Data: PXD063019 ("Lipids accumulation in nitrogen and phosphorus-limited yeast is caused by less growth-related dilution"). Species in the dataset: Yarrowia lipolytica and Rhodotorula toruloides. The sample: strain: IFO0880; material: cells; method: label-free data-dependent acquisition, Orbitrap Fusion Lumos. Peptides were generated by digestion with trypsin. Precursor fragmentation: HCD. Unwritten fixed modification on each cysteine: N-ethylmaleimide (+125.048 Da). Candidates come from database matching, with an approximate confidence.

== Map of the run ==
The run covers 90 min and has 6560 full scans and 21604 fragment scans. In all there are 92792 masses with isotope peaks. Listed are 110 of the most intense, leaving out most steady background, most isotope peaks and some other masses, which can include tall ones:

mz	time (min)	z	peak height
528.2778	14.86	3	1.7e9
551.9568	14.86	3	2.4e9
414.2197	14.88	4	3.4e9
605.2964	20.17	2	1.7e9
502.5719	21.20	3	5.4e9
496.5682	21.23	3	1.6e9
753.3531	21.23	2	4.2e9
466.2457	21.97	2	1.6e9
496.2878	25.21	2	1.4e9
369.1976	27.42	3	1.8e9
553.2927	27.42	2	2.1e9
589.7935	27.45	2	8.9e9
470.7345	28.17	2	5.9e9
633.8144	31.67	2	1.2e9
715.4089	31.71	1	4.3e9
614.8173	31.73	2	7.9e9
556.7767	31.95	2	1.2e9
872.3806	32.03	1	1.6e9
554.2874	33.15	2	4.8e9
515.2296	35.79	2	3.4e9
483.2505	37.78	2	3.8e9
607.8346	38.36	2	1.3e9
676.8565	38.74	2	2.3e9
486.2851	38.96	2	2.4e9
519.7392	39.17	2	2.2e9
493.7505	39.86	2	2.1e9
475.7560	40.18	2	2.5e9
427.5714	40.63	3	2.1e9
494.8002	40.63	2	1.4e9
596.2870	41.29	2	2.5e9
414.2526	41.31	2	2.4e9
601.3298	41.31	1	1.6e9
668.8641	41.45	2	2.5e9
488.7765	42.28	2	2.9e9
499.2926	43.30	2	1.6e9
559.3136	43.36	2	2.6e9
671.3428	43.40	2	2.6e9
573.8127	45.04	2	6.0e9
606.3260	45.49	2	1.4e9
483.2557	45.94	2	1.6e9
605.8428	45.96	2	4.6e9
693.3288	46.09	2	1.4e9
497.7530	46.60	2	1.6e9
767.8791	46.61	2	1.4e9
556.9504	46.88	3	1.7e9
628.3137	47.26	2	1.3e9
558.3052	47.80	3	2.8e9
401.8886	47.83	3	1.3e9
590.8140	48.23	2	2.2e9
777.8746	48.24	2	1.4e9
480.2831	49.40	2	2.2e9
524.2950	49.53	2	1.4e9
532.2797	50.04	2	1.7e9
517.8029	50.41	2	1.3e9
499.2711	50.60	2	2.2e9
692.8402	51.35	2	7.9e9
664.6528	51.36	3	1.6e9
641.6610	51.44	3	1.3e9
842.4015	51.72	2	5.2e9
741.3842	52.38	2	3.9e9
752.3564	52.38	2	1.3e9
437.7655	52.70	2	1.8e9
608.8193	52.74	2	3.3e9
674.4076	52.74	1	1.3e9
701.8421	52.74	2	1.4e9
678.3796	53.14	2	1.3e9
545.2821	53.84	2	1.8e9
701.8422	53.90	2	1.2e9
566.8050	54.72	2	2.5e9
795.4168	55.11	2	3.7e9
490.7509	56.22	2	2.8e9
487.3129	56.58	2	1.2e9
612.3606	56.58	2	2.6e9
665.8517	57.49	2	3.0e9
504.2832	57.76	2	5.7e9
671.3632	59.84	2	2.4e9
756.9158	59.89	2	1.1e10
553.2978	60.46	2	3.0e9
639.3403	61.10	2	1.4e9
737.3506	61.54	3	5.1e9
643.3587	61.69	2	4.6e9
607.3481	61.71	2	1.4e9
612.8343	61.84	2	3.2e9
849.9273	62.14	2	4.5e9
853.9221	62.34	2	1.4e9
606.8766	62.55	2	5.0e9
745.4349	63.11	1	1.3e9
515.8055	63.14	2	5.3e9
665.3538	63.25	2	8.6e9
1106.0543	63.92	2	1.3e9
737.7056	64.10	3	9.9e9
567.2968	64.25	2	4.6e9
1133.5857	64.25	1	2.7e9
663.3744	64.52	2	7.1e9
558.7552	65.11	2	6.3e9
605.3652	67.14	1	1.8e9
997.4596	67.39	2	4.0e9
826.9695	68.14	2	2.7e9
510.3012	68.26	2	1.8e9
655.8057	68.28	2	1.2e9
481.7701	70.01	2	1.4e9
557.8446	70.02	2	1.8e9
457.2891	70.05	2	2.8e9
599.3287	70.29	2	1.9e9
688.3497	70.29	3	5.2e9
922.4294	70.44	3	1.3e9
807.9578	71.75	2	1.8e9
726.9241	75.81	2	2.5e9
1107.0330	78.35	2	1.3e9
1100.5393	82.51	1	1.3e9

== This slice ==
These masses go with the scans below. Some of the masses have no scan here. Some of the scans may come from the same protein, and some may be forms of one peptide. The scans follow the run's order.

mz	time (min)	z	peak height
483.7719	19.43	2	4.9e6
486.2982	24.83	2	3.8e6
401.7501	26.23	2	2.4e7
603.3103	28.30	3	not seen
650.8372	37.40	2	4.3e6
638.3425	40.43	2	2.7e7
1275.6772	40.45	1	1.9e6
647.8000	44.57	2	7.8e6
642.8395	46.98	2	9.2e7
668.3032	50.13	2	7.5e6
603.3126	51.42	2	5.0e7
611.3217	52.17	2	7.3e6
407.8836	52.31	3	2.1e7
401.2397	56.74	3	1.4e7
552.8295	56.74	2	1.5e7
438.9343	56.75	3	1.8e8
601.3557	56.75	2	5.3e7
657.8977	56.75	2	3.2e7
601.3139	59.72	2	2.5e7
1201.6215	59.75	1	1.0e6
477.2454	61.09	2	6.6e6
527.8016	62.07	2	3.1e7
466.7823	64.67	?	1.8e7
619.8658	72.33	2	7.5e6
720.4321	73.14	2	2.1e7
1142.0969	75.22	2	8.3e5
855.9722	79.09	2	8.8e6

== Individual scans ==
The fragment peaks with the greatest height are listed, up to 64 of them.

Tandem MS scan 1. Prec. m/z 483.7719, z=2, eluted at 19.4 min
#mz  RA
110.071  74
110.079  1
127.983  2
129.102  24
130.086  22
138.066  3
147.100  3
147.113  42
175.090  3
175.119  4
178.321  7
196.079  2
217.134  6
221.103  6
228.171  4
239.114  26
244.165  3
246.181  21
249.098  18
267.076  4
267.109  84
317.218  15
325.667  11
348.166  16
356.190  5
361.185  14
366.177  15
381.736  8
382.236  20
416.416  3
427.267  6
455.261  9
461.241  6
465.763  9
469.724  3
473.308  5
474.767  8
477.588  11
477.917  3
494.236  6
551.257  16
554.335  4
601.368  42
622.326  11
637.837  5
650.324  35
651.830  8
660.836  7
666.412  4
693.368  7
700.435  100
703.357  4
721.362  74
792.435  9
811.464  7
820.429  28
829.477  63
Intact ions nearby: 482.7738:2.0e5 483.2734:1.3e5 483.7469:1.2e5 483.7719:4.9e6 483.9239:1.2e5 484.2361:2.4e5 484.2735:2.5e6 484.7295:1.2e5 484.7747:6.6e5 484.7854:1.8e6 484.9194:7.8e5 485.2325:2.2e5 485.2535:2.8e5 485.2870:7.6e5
Peptide: HEVGAGVAVK
Match probability: 99%
Source protein: Eukaryotic translation initiation factor 5B (FGENESH: predicted gene_5.522, A0A0K3CIQ8)
Peak labels: immonium H (110.071); y1-18 (129.102); y1-17 (130.086); y1 (147.113); y2-18 (228.171); a2 (239.114); y2 (246.181); b2-18 (249.098); b2 (267.109); y3 (317.218); b7(2+) (325.667); b3-18 (348.166); b8(2+) (361.185); b3 (366.177); y5 (473.308); prec-18(2+) (474.767); b5 (494.236); b6 (551.257); y7 (601.368); a7 (622.326); b7 (650.324); a8 (693.368); y8 (700.435); b8-18 (703.357); b8 (721.362); a9 (792.435); y9-18 (811.464); b9 (820.429); y9 (829.477)

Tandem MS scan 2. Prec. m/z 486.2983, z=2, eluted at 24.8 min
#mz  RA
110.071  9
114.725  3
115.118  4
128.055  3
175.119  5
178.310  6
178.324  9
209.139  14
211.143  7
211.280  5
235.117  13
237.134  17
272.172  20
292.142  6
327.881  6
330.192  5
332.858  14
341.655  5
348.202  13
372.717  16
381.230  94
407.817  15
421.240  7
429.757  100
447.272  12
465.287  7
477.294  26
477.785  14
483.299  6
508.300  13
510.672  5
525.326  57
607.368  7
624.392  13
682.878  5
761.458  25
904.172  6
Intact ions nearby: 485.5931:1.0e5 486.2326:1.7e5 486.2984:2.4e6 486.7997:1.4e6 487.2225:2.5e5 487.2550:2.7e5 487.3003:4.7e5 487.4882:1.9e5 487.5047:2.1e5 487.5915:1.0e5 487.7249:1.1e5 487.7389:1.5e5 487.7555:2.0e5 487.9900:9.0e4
Peptide: LPHVPRPR
Match probability: 99%
Source protein: Ribosomal protein (AAT19DRAFT_16003, A0A061AI54)
Peak labels: immonium H (110.071); y1 (175.119); internal-HV-28 (209.139); b2 (211.143); internal-PH (235.117); internal-HV (237.134); y2 (272.172); b3-18 (330.192); b3 (348.202); y6-17(2+) (372.717); y6(2+) (381.230); y7-17(2+) (421.240); y7(2+) (429.757); b4 (447.272); prec-18(2+) (477.294); prec-17(2+) (477.785); y4-17 (508.300); y4 (525.326); y5-17 (607.368); y5 (624.392); y6 (761.458)

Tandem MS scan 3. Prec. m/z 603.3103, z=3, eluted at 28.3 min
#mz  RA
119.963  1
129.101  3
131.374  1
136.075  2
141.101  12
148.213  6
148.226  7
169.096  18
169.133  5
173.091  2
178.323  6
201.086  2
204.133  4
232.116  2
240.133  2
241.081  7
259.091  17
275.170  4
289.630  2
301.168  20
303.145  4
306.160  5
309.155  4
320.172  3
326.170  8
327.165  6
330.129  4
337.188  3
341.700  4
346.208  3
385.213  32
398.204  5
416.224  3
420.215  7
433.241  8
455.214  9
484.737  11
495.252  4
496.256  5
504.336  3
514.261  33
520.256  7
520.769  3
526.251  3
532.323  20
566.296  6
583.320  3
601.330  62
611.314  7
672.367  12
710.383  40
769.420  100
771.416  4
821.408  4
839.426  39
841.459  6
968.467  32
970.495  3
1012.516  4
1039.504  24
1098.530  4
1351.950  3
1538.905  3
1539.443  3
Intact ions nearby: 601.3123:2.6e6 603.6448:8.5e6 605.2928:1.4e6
Peptide: KGGAAEPVEEAPAPASAAGK
Match probability: 99%
Source protein: Eukaryotic translation initiation factor 5B (FGENESH: predicted gene_5.522, A0A0K3CIQ8)
Peak labels: y1-18 (129.101); b2-17 (169.096); internal-AE-28 (173.091); internal-AE (201.086); y2 (204.133); internal-APA (240.133); internal-EE-18 (241.081); internal-EE (259.091); y3 (275.170); y7(2+) (301.168); b7(2+) (306.160); internal-EPV (326.170); internal-APAS (327.165); internal-EEA (330.129); internal-APAP (337.188); y4 (346.208); internal-PASAA (398.204); b9(2+) (420.215); y5 (433.241); internal-EPVE (455.214); b10(2+) (484.737); internal-PAPASA (495.252); b6-18 (496.256); b6 (514.261); b11(2+) (520.256); internal-PVEEA (526.251); y7-18 (583.320); y7 (601.330); b7 (611.314); y8 (672.367); b8 (710.383); y9 (769.420); b9-18 (821.408); b9 (839.426); b10 (968.467); b11 (1039.504)

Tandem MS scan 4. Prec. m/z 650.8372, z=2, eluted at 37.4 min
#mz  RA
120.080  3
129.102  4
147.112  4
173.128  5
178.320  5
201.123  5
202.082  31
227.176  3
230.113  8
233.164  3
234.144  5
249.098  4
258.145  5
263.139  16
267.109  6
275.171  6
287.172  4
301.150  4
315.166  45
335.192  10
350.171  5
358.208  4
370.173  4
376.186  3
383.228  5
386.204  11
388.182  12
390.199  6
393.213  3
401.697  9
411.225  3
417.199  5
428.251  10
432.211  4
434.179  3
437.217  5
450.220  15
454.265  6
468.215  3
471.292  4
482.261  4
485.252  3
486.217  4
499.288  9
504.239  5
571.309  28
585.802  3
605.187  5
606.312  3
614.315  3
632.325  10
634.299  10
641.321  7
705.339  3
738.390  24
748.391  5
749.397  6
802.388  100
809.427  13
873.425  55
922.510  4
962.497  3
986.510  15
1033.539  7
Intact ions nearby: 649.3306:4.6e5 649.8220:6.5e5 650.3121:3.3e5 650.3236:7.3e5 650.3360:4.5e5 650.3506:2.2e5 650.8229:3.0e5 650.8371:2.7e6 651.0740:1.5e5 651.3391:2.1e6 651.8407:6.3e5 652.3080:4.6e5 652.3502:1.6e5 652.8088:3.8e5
Peptide: SNLIAPAPTM(ox)NR
Match probability: 99%
Source protein: Uncharacterized protein (FGENESH: predicted gene_5.26, A0A0K3CDJ0)
Peak labels: b2 (202.082); internal-LI (227.176); a3 (287.172); b3 (315.166); y7(2+) (401.697); b4-17 (411.225); b4 (428.251); y8(2+) (437.217); a5 (471.292); b5-17 (482.261); b5 (499.288); y5 (634.299); y6 (705.339); y7-64 (738.390); y7 (802.388); y8-64 (809.427); y8 (873.425); y9-64 (922.510); y9 (986.510)

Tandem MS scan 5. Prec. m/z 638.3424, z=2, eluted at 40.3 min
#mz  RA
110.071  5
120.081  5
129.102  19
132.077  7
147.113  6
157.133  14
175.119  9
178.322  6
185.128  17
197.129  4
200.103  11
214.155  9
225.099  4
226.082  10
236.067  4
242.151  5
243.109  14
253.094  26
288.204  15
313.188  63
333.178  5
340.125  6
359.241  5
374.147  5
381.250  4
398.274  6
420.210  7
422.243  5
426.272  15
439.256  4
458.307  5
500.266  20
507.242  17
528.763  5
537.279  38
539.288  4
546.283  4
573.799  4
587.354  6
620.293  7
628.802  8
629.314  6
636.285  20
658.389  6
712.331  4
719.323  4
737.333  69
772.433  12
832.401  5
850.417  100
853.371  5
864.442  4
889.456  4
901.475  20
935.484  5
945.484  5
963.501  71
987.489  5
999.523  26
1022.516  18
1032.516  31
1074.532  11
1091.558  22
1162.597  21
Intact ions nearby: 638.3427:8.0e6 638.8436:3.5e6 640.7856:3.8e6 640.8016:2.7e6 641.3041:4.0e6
Peptide: IAQILTESSGEK
Match probability: 99%
Source protein: Ribosomal protein (AAT19DRAFT_16003, A0A061AI54)
Peak labels: y1-18 (129.102); y1 (147.113); a2 (157.133); b2 (185.128); internal-AQ (200.103); internal-QI-28 (214.155); internal-QI (242.151); b3 (313.188); y3 (333.178); a4 (398.274); y4 (420.210); b4 (426.272); y5 (507.242); y10-18(2+) (537.279); y10(2+) (546.283); y6 (636.285); y7-18 (719.323); y7 (737.333); y8-18 (832.401); y8 (850.417); y9-18 (945.484); y9 (963.501); y10-17 (1074.532); y10 (1091.558); y11 (1162.597)

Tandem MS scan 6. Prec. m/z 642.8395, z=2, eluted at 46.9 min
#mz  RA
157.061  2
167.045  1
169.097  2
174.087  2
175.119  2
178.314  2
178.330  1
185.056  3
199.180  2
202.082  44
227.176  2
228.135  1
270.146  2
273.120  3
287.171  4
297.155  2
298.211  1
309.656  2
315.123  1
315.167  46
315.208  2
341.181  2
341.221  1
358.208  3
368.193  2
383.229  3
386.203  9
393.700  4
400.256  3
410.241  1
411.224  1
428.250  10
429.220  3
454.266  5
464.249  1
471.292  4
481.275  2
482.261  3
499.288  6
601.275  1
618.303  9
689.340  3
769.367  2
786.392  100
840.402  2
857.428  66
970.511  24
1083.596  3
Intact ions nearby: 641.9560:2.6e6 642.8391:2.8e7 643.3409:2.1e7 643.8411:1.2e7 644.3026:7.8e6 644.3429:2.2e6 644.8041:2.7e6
Against scan 4, this peptide measures about 16.00 Da lighter. The peaks in common include scan 4's b2, b3, b4 and b5. Shifted by that mass, divided by the ion's charge: that scan's y5 to 618.303, y6 to 689.340, y7 to 786.392, y7(2+) to 393.700, y8 to 857.428.
Peptide: SNLIAPAPTMNR
Match probability: 99%
Source protein: Uncharacterized protein (FGENESH: predicted gene_5.26, A0A0K3CDJ0)
Peak labels: internal-AP (169.097); a2 (174.087); y1 (175.119); b2-17 (185.056); internal-LI-28 (199.180); b2 (202.082); internal-LI (227.176); internal-NL (228.135); internal-APT (270.146); a3 (287.171); b3-18 (297.155); internal-LIA (298.211); b3 (315.167); internal-NLI (341.221); y7(2+) (393.700); a4 (400.256); b4-18 (410.241); b4-17 (411.224); b4 (428.250); y8(2+) (429.220); a5 (471.292); b5-18 (481.275); b5-17 (482.261); b5 (499.288); y5-17 (601.275); y5 (618.303); y6 (689.340); y7-17 (769.367); y7 (786.392); y8-17 (840.402); y8 (857.428); y9 (970.511); y10 (1083.596)

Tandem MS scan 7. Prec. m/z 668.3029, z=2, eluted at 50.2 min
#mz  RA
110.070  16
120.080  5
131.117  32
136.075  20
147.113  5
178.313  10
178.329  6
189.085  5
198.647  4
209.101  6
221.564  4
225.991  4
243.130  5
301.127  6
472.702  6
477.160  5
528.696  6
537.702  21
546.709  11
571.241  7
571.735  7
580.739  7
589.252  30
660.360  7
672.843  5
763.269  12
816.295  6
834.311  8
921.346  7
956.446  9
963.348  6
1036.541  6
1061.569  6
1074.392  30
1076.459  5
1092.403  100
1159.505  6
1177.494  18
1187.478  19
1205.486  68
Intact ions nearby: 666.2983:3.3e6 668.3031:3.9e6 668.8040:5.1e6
Peptide: no peptide assigned

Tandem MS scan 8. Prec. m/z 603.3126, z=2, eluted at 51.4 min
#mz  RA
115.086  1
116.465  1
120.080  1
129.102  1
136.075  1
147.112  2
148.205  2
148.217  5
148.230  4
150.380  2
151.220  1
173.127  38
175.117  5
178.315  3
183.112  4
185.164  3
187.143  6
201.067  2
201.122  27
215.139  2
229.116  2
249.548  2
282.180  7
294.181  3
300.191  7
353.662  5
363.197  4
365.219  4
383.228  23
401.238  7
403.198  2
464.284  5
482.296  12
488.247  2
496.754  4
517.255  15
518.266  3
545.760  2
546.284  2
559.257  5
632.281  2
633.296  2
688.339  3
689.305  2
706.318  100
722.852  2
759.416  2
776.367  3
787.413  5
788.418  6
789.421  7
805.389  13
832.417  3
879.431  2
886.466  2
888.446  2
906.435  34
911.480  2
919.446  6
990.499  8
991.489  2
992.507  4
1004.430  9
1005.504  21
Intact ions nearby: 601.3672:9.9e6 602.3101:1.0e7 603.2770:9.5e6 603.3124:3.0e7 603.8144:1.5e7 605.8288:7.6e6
Peptide: SIVTVPMDTSR
Match probability: 99%
Source protein: Putative signal sequence binding protein (FGENESH: predicted gene_9.52, A0A0K3CK94)
Peak labels: a2 (173.127); y1 (175.117); b2-18 (183.112); b2 (201.122); b3-18 (282.180); b3 (300.191); y6(2+) (353.662); y3 (363.197); b4-18 (383.228); b4 (401.238); y7(2+) (403.198); b5-18 (482.296); y6 (706.318); y7 (805.389); y8 (906.435); y9 (1005.504)

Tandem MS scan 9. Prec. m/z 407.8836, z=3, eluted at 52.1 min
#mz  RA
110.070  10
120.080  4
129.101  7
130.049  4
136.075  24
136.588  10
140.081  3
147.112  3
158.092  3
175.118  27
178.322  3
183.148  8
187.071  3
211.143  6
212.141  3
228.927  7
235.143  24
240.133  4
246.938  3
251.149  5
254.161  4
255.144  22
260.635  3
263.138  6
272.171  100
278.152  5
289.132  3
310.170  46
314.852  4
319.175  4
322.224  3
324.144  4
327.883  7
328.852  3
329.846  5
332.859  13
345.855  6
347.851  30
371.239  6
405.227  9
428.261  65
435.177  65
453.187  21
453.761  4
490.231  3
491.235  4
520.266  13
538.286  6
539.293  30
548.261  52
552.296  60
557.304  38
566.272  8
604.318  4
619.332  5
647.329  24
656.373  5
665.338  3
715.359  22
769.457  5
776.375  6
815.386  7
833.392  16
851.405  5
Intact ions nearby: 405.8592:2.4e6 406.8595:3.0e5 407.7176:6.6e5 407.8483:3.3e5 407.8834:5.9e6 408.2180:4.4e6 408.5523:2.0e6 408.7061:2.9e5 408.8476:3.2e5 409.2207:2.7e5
Peptide: EWHLVEGVPR
Match probability: 99%
Source protein: Putative signal sequence binding protein (FGENESH: predicted gene_9.52, A0A0K3CK94)
Peak labels: immonium H (110.070); y2(2+) (136.588); y1-17 (158.092); y1 (175.118); internal-EG (187.071); internal-HL (251.149); y2-18 (254.161); y2-17 (255.144); y2 (272.171); internal-WH (324.144); y3 (371.239); y4 (428.261); b3-18 (435.177); b3 (453.187); y8(2+) (453.761); y9-17(2+) (538.286); y5-18 (539.293); b4-18 (548.261); y5 (557.304); b4 (566.272); b5-18 (647.329); y6 (656.373); b5 (665.338); y7 (769.457); b6-18 (776.375); b7-18 (833.392); b7 (851.405)

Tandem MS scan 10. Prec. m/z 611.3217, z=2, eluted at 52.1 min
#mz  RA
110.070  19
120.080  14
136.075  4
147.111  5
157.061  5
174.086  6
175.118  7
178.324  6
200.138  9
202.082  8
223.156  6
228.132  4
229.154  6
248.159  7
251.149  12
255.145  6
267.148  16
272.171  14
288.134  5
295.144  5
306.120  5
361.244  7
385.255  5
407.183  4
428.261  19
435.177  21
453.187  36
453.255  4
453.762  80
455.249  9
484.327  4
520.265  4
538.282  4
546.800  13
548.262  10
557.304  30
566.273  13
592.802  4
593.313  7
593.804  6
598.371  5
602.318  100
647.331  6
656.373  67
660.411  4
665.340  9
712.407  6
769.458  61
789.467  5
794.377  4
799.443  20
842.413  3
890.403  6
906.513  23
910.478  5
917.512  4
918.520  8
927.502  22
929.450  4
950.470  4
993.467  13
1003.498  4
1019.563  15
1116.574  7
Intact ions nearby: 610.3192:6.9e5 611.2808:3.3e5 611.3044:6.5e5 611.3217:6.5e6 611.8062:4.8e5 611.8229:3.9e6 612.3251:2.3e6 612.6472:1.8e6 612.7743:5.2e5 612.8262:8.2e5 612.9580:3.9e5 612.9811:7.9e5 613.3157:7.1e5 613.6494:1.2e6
The same neutral mass as scan 9, in a different charge state and at about the same time. Shared peaks include that scan's b5, y1, y2, y4, y5, y6, y7 and y8(2+).
Peptide: EWHLVEGVPR
Match probability: 99%
Source protein: Putative signal sequence binding protein (FGENESH: predicted gene_9.52, A0A0K3CK94)
Peak labels: immonium H (110.070); y1 (175.118); internal-HL-28 (223.156); internal-HL (251.149); y2-17 (255.145); y2 (272.171); a2 (288.134); y4 (428.261); b3-18 (435.177); b3 (453.187); y8(2+) (453.762); y9-17(2+) (538.282); y9(2+) (546.800); b4-18 (548.262); y5 (557.304); b4 (566.273); prec-18(2+) (602.318); b5-18 (647.331); y6 (656.373); b5 (665.340); y7 (769.458); b6 (794.377); y8 (906.513); b8 (950.470)

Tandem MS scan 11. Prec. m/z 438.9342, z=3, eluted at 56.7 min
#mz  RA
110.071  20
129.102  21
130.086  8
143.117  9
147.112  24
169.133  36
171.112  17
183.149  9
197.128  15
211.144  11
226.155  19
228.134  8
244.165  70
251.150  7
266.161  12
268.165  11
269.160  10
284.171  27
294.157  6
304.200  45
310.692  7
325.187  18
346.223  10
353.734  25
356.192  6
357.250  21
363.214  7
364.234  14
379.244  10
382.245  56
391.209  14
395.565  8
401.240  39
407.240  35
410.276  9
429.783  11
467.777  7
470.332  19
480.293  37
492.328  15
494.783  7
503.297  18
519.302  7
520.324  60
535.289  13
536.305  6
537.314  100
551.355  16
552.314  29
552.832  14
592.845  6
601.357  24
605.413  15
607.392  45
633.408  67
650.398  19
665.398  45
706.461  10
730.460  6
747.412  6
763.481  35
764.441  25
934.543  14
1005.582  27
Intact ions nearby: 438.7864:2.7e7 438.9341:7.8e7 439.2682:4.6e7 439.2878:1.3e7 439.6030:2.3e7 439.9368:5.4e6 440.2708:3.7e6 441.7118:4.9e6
Peptide: IPVAGINIGPVHK
Match probability: 99%
Source protein: Eukaryotic translation initiation factor 5B (FGENESH: predicted gene_5.522, A0A0K3CIQ8)
Peak labels: immonium H (110.071); y1-18 (129.102); y1-17 (130.086); y1 (147.112); a2 (183.149); b2 (211.144); internal-VAG (228.134); y2-18 (266.161); internal-PVA (268.165); y5(2+) (269.160); y2 (284.171); internal-PVAG (325.187); internal-AGIN (356.192); internal-GPVH (391.209); y12(3+) (401.240); y9(2+) (467.777); y4 (480.293); y10-17(2+) (494.783); y10(2+) (503.297); y5 (537.314); b6 (551.355); internal-PVAGIN (552.314); y11(2+) (552.832); y12-17(2+) (592.845); y12(2+) (601.357); y6 (650.398); b7 (665.398); y7-17 (747.412); y7 (764.441); y9 (934.543); y10 (1005.582)

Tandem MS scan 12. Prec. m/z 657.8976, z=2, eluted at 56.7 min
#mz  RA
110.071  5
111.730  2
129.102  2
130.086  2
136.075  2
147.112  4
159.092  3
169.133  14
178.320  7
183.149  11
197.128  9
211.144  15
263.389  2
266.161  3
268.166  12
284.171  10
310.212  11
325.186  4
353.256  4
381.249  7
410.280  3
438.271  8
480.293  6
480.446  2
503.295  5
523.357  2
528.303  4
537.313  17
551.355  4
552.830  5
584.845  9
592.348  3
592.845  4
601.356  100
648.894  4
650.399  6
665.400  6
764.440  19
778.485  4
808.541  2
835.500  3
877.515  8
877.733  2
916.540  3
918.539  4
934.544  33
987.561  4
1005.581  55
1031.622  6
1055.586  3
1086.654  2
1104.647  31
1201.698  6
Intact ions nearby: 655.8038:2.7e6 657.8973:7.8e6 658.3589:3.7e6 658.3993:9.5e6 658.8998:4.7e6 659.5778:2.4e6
The same neutral mass as scan 11, in a different charge state and at about the same time. Recurring here: scan 11's y5, y6, y7, y9, y10, y10(2+), y11(2+) and y12(2+).
Peptide: IPVAGINIGPVHK
Match probability: 99%
Source protein: Eukaryotic translation initiation factor 5B (FGENESH: predicted gene_5.522, A0A0K3CIQ8)
Peak labels: immonium H (110.071); y1-18 (129.102); y1-17 (130.086); y1 (147.112); internal-PV-28 (169.133); a2 (183.149); internal-PV (197.128); b2 (211.144); y2-18 (266.161); internal-PVA (268.166); y2 (284.171); b3 (310.212); internal-PVAG (325.186); a4 (353.256); b4 (381.249); b5 (438.271); y4 (480.293); y10(2+) (503.295); a6 (523.357); y5 (537.313); b6 (551.355); y11(2+) (552.830); b12(2+) (584.845); y12-17(2+) (592.845); y12(2+) (601.356); prec-18(2+) (648.894); y6 (650.399); b7 (665.400); y7 (764.440); b8 (778.485); b9 (835.500); y9 (934.544); y10 (1005.581); b11 (1031.622); y11 (1104.647); y12 (1201.698)

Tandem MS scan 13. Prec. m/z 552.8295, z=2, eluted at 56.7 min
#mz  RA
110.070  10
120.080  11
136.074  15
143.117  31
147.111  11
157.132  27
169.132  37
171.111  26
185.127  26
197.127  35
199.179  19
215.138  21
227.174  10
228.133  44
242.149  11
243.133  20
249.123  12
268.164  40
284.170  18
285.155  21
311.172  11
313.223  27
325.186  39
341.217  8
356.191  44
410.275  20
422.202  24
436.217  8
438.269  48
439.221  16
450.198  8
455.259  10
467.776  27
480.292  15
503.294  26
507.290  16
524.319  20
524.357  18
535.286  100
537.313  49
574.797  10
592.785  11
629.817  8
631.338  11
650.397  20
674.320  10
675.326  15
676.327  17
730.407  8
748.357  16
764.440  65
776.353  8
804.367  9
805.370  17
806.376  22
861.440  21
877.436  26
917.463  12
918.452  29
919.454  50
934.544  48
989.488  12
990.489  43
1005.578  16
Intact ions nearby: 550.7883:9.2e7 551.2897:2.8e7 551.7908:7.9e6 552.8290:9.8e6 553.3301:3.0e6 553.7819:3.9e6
Compared with scan 12, this peptide measures about 210.14 Da lighter. The two peak together, so the shorter may have broken off the longer in the ion source. The peaks in common include that scan's y2, y4, y5, y6, y7, y9, y10 and y10(2+). Moved by the same mass: scan 12's b4 to 171.111 (b2 here), b5 to 228.133 (b3 here), b6 to 341.217 (b4 here), b7 to 455.259 (b5 here).
Peptide: VAGINIGPVHK
Match probability: 99%
Source protein: Eukaryotic translation initiation factor 5B (FGENESH: predicted gene_5.522, A0A0K3CIQ8)
Peak labels: immonium H (110.070); a2 (143.117); y1 (147.111); b2 (171.111); b3 (228.133); internal-AGI (242.149); internal-IGP (268.164); y2 (284.170); internal-GIN (285.155); a4 (313.223); b4 (341.217); internal-AGIN (356.191); b5 (455.259); y9(2+) (467.776); y4 (480.292); y10(2+) (503.294); y5 (537.313); y6 (650.397); y7 (764.440); y9 (934.544); y10 (1005.578)

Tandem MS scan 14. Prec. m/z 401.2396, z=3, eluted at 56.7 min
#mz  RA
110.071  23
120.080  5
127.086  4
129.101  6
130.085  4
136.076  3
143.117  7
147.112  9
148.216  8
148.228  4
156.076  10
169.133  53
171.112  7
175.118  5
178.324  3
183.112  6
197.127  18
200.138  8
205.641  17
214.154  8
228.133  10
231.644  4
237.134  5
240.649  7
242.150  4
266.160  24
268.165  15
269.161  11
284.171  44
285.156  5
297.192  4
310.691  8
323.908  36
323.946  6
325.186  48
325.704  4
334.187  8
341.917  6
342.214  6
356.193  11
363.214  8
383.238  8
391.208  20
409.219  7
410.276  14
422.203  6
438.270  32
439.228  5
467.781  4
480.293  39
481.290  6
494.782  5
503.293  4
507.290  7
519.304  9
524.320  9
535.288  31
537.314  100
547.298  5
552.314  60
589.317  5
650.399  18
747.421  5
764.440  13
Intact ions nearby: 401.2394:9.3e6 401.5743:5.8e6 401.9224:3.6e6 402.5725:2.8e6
Against scan 13, the neutral mass is about 97.05 Da heavier. The two peak together, so the shorter may have broken off the longer in the ion source. Shared peaks include that scan's y1, y2, y4, y5, y6, y7, y9(2+) and y10(2+). Moved by the same mass: that scan's b2 to 268.165 (b3 here), b3 to 325.186 (b4 here), b4 to 438.270 (b5 here), b5 to 552.314 (b6 here).
Peptide: PVAGINIGPVHK
Match probability: 99%
Source protein: Eukaryotic translation initiation factor 5B (FGENESH: predicted gene_5.522, A0A0K3CIQ8)
Peak labels: immonium H (110.071); y1-18 (129.101); y1-17 (130.085); internal-VA-28 (143.117); y1 (147.112); a2 (169.133); internal-VA (171.112); b2 (197.127); internal-IN-28 (200.138); internal-IN (228.133); internal-VH (237.134); y4(2+) (240.649); internal-AGI (242.150); y2-18 (266.160); b3 (268.165); y5(2+) (269.161); y2 (284.171); internal-GIN (285.156); a4 (297.192); b4 (325.186); y6(2+) (325.704); internal-PVH (334.187); internal-AGIN (356.193); y3 (383.238); internal-GPVH (391.208); a5 (410.276); b5 (438.270); y9(2+) (467.781); y4 (480.293); y10-17(2+) (494.782); y10(2+) (503.293); b11-18(2+) (519.304); a6 (524.320); b6-17 (535.288); y5 (537.314); b6 (552.314); y6 (650.399); y7-17 (747.421); y7 (764.440)

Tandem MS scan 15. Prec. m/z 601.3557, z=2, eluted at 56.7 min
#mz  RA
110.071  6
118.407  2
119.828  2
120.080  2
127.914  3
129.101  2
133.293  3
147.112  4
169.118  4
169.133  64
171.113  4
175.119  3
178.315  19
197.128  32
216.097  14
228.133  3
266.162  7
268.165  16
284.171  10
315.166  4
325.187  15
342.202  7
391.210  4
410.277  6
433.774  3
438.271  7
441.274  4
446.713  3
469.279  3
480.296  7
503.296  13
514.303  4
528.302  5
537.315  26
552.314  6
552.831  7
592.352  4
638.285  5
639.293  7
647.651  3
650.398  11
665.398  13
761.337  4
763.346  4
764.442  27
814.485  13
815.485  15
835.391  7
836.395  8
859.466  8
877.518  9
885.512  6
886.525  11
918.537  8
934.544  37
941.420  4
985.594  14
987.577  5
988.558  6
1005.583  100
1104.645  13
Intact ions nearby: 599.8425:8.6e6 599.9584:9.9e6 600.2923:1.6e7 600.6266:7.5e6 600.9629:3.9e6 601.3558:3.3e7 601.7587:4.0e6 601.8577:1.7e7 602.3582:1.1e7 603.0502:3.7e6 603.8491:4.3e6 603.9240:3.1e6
Same neutral mass as scan 14, at another charge and at about the same time. Shared peaks include scan 14's b6, y1, y2, y4, y5, y6, y7 and y10(2+).
Peptide: PVAGINIGPVHK
Match probability: 99%
Source protein: Eukaryotic translation initiation factor 5B (FGENESH: predicted gene_5.522, A0A0K3CIQ8)
Peak labels: immonium H (110.071); y1-18 (129.101); y1 (147.112); a2 (169.133); internal-VA (171.113); b2 (197.128); internal-IN (228.133); y2-18 (266.162); b3 (268.165); y2 (284.171); b4 (325.187); internal-GPVH (391.210); a5 (410.277); b5 (438.271); y4 (480.296); y10(2+) (503.296); b11(2+) (528.302); y5 (537.315); b6 (552.314); y11(2+) (552.831); prec-18(2+) (592.352); y6 (650.398); b7 (665.398); y7 (764.442); y8 (877.518); b10 (918.537); y9 (934.544); y10-17 (988.558); y10 (1005.583); y11 (1104.645)

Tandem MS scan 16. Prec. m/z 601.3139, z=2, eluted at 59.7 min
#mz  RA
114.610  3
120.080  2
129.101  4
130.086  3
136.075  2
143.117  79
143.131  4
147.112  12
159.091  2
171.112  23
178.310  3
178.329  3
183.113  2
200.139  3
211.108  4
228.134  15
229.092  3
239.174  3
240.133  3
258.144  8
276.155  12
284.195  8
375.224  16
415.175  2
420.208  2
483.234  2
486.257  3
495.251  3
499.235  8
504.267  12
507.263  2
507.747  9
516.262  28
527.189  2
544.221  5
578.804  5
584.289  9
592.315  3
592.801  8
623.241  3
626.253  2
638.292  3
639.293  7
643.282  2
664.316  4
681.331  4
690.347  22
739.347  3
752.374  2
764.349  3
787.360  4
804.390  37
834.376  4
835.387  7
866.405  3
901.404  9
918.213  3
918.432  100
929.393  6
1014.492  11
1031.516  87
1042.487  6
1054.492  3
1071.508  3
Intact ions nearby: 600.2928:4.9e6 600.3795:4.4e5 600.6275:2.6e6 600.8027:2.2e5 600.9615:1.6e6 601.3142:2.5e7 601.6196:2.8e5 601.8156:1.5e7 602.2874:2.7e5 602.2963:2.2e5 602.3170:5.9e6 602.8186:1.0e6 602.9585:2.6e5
Peptide: GILNNWEVEK
Match probability: 99%
Source protein: Actin-like protein ARP6 (FGENESH: predicted gene_10.339, A0A0K3CR07)
Peak labels: y1-18 (129.101); y1-17 (130.086); a2 (143.117); y1 (147.112); immonium W (159.091); b2 (171.112); internal-LN-28 (200.139); internal-LN (228.134); internal-NN (229.092); y2-18 (258.144); y2 (276.155); b3 (284.195); y3 (375.224); internal-NNW (415.175); y4-18 (486.257); b5-17 (495.251); y4 (504.267); y8-17(2+) (507.747); y8(2+) (516.262); prec-18(2+) (592.315); prec-17(2+) (592.801); b6-17 (681.331); y5 (690.347); y6-17 (787.360); y6 (804.390); y7-17 (901.404); y7 (918.432); y8-17 (1014.492); y8 (1031.516)

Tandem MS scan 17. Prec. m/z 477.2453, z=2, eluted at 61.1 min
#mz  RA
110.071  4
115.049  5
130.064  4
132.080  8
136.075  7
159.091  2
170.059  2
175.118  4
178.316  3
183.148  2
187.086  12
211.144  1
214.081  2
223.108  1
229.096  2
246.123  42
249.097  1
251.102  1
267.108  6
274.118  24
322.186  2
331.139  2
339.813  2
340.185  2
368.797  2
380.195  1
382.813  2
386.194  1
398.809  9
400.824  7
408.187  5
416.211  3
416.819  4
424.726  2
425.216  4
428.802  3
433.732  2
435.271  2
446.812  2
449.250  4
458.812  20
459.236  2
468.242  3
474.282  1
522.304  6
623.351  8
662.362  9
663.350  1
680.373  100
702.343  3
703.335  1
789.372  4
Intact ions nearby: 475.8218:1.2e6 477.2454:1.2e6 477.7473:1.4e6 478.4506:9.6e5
Peptide: SWGTSLFR
Match probability: 99%
Source protein: BY PROTMAP: gi|472583466|gb|EMS21099.1| glycosyltransferase family 32 protein [Rhodosporidium toruloides NP11] gi|647396825|emb|CDR39412.1| RHTO0S04e04874g1_1 [Rhodosporidium toruloides] (FGENESH: predicted gene_9.157, A0A0K3CKI6)
Peak labels: immonium W (159.091); y1 (175.118); a2 (246.123); b2 (274.118); y2 (322.186); b3 (331.139); y7-18(2+) (424.726); y7-17(2+) (425.216); y7(2+) (433.732); y3 (435.271); prec-18(2+) (468.242); y4 (522.304); y5 (623.351); y6-18 (662.362); y6-17 (663.350); y6 (680.373)

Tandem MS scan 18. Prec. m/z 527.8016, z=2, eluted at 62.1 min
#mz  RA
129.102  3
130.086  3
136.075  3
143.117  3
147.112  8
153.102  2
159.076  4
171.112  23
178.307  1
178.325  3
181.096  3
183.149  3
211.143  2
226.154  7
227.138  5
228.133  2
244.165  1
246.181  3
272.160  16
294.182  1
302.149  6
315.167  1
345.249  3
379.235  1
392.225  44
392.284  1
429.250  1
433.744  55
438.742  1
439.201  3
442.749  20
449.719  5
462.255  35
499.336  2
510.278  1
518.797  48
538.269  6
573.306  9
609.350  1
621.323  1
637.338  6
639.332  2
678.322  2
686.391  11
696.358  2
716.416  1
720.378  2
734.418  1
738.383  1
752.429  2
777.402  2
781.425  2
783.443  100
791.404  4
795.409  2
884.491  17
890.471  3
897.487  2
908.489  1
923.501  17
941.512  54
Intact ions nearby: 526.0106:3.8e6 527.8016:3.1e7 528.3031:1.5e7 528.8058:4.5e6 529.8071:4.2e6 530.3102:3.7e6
Peptide: IGTPLCVVK
Match probability: 99%
Source protein: Eukaryotic translation initiation factor 5B (FGENESH: predicted gene_5.522, A0A0K3CIQ8)
Peak labels: y1-18 (129.102); y1-17 (130.086); a2 (143.117); y1 (147.112); b2-18 (153.102); internal-GT (159.076); b2 (171.112); internal-PL-28 (183.149); internal-PL (211.143); a3 (244.165); y2 (246.181); b3 (272.160); y3 (345.249); y6(2+) (392.225); y7-18(2+) (433.744); internal-PLC (439.201); y7(2+) (442.749); y8-18(2+) (462.255); prec-18(2+) (518.797); internal-PLCV (538.269); y4 (573.306); internal-PLCVV (637.338); y5 (686.391); y6 (783.443); b7-18 (791.404); y7 (884.491); b8-18 (890.471); b8 (908.489); y8-18 (923.501); y8 (941.512)

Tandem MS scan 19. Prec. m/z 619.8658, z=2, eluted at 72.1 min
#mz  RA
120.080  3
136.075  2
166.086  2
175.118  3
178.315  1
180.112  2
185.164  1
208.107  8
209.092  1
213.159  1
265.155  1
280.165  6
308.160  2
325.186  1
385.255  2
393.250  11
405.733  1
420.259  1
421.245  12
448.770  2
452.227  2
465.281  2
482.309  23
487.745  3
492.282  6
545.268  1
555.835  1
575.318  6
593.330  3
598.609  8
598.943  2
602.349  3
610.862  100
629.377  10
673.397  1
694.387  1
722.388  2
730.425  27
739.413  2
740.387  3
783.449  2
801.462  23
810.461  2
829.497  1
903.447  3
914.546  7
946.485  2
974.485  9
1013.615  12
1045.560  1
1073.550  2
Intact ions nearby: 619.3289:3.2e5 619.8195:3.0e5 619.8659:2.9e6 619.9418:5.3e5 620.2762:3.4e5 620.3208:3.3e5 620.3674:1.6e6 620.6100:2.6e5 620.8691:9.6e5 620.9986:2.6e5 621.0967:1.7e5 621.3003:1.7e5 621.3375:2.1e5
Peptide: QPVLATFPPLR
Match probability: 99%
Source protein: Uncharacterized protein (FGENESH: predicted gene_5.26, A0A0K3CDJ0)
Peak labels: immonium F (120.080); y1 (175.118); internal-VL-28 (185.164); b2-18 (208.107); b2-17 (209.092); internal-VL (213.159); b3-17 (308.160); b3 (325.186); y3 (385.255); b4-18 (420.259); b4-17 (421.245); y8-18(2+) (448.770); y4-17 (465.281); y4 (482.309); b5-17 (492.282); y10(2+) (555.835); b6-17 (593.330); prec-18(2+) (610.862); y5 (629.377); y6 (730.425); b7-18 (739.413); y7-18 (783.449); y7 (801.462); y8 (914.546); y9 (1013.615)

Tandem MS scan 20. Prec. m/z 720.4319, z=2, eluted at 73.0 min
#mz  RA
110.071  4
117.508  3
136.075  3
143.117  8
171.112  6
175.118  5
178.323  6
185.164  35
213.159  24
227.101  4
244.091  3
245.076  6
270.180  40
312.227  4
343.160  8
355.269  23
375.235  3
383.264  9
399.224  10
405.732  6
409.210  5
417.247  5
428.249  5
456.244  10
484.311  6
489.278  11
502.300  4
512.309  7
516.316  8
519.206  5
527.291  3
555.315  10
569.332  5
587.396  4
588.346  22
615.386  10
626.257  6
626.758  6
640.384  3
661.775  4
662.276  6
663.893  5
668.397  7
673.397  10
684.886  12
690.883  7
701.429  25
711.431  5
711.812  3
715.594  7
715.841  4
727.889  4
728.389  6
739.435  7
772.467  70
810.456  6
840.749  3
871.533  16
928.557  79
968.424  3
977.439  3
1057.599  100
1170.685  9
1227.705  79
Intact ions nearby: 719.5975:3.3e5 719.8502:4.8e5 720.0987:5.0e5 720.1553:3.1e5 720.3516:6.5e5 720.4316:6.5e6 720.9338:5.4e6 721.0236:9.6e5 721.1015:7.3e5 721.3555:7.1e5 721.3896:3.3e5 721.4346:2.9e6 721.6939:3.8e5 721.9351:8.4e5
Peptide: IVGIEGVAIVNTVR
Match probability: 99%
Source protein: Putative signal sequence binding protein (FGENESH: predicted gene_9.52, A0A0K3CK94)
Peak labels: internal-GI-28 (143.117); internal-GI (171.112); y1 (175.118); a2 (185.164); b2 (213.159); b3 (270.180); a4 (355.269); y3 (375.235); b4 (383.264); internal-VGIE (399.224); internal-IVNT (428.249); a5 (484.311); y4 (489.278); b5 (512.309); b6 (569.332); y5 (588.346); y13(2+) (663.893); b7 (668.397); y6 (701.429); prec-18(2+) (711.431); b8 (739.435); y7 (772.467); y8 (871.533); y9 (928.557); y10 (1057.599); y11 (1170.685); y12 (1227.705)

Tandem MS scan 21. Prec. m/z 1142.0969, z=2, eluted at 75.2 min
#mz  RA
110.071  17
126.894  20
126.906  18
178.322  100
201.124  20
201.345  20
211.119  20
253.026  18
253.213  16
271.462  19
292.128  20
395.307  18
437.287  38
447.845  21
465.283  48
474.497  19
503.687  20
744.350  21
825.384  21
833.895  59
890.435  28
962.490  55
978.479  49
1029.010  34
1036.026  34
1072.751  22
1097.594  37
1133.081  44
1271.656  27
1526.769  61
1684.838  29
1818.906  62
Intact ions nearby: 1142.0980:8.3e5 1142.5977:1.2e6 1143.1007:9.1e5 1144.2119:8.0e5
Peptide: not identified

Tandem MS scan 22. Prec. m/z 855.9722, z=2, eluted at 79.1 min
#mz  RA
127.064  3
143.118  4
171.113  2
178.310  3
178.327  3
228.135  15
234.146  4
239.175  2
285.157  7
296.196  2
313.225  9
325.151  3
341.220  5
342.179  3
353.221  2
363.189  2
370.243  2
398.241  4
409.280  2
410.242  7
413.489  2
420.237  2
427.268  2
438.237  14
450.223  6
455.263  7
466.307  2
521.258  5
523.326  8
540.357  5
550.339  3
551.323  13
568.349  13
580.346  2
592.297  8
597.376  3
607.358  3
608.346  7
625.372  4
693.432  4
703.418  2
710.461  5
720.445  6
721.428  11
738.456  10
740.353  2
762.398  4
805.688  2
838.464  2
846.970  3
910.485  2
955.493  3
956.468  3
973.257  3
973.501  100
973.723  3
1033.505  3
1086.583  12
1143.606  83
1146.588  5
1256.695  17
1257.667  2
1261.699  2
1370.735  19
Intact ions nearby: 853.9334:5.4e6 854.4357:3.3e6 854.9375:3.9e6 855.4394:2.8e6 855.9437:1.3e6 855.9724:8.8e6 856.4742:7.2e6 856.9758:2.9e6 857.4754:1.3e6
Peptide: GLGLNIGLPNGLAASESK
Match probability: 99%
Source protein: BY PROTMAP: gi|342319870|gb|EGU11815.1| Proteophosphoglycan ppg4 [Rhodotorula glutinis ATCC 204091] (FGENESH: predicted gene_3.269, A0A0K3CBE7)
Peak labels: a2 (143.118); b2 (171.113); b3 (228.135); y2 (234.146); internal-GLN (285.157); a4 (313.225); b4 (341.220); y3 (363.189); internal-LGLN (398.241); a5 (427.268); b5-17 (438.237); y4 (450.223); b5 (455.263); y5 (521.258); a6 (540.357); b6-18 (550.339); b6-17 (551.323); b6 (568.349); y6 (592.297); a7 (597.376); b7-18 (607.358); b7-17 (608.346); b7 (625.372); a8 (710.461); b8-18 (720.445); b8-17 (721.428); b8 (738.456); y8 (762.398); prec-18(2+) (846.970); y10-18 (955.493); y10-17 (956.468); y10 (973.501); y11 (1086.583); y12 (1143.606); y13 (1256.695); y14 (1370.735)

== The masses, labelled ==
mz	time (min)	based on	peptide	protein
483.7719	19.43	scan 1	HEVGAGVAVK	Eukaryotic translation initiation factor 5B (A0A0K3CIQ8)
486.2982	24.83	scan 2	LPHVPRPR	Ribosomal protein (A0A061AI54)
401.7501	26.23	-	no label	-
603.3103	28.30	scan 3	KGGAAEPVEEAPAPASAAGK	Eukaryotic translation initiation factor 5B (A0A0K3CIQ8)
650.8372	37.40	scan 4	SNLIAPAPTM(ox)NR	Uncharacterized protein (A0A0K3CDJ0)
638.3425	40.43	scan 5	IAQILTESSGEK	Ribosomal protein (A0A061AI54)
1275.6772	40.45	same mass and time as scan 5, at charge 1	IAQILTESSGEK	Ribosomal protein (A0A061AI54)
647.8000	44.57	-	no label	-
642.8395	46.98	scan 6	SNLIAPAPTMNR	Uncharacterized protein (A0A0K3CDJ0)
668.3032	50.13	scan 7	no label	-
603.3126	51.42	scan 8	SIVTVPMDTSR	Putative signal sequence binding protein (A0A0K3CK94)
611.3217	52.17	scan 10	EWHLVEGVPR	Putative signal sequence binding protein (A0A0K3CK94)
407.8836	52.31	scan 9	EWHLVEGVPR	Putative signal sequence binding protein (A0A0K3CK94)
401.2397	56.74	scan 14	PVAGINIGPVHK	Eukaryotic translation initiation factor 5B (A0A0K3CIQ8)
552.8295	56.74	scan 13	VAGINIGPVHK	Eukaryotic translation initiation factor 5B (A0A0K3CIQ8)
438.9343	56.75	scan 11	IPVAGINIGPVHK	Eukaryotic translation initiation factor 5B (A0A0K3CIQ8)
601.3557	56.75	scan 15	PVAGINIGPVHK	Eukaryotic translation initiation factor 5B (A0A0K3CIQ8)
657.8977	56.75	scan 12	IPVAGINIGPVHK	Eukaryotic translation initiation factor 5B (A0A0K3CIQ8)
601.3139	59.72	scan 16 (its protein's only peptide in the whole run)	GILNNWEVEK	Actin-like protein ARP6 (A0A0K3CR07) (rests on one peptide)
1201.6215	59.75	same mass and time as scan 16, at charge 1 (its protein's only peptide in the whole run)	GILNNWEVEK	Actin-like protein ARP6 (A0A0K3CR07) (rests on one peptide)
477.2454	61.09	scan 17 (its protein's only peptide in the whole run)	SWGTSLFR	BY PROTMAP: gi|472583466|gb|EMS21099.1| glycosyltransferase family 32 protein [Rhodosporidium toruloides NP11] gi|647396825|emb|CDR39412.1| RHTO0S04e04874g1_1 [Rhodosporidium toruloides] (A0A0K3CKI6) (rests on one peptide)
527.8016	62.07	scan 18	IGTPLCVVK	Eukaryotic translation initiation factor 5B (A0A0K3CIQ8)
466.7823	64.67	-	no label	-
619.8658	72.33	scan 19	QPVLATFPPLR	Uncharacterized protein (A0A0K3CDJ0)
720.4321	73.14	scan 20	IVGIEGVAIVNTVR	Putative signal sequence binding protein (A0A0K3CK94)
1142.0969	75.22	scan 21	no label	-
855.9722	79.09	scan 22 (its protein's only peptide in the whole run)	GLGLNIGLPNGLAASESK	BY PROTMAP: gi|342319870|gb|EGU11815.1| Proteophosphoglycan ppg4 [Rhodotorula glutinis ATCC 204091] (A0A0K3CBE7) (rests on one peptide)

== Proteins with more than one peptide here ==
- Scans 1, 3, 11, 12, 13, 14, 15 and 18: 6 peptides of Eukaryotic translation initiation factor 5B (FGENESH: predicted gene_5.522, A0A0K3CIQ8). These scans cover residues 311-330, 1002-1014, 1118-1126 and 1158-1167 of its 1227 residues.
- Scans 2 and 5: 2 peptides of Ribosomal protein (AAT19DRAFT_16003, A0A061AI54). These scans cover residues 15-26 and 57-64 of its 219 residues.
- Scans 4, 6 and 19: 2 peptides of Uncharacterized protein (FGENESH: predicted gene_5.26, A0A0K3CDJ0). These scans cover residues 226-236 and 386-397 of its 497 residues.
- Scans 8, 9, 10 and 20: 3 peptides of Putative signal sequence binding protein (FGENESH: predicted gene_9.52, A0A0K3CK94). These scans cover residues 80-89, 395-408 and 1225-1235 of its 1506 residues.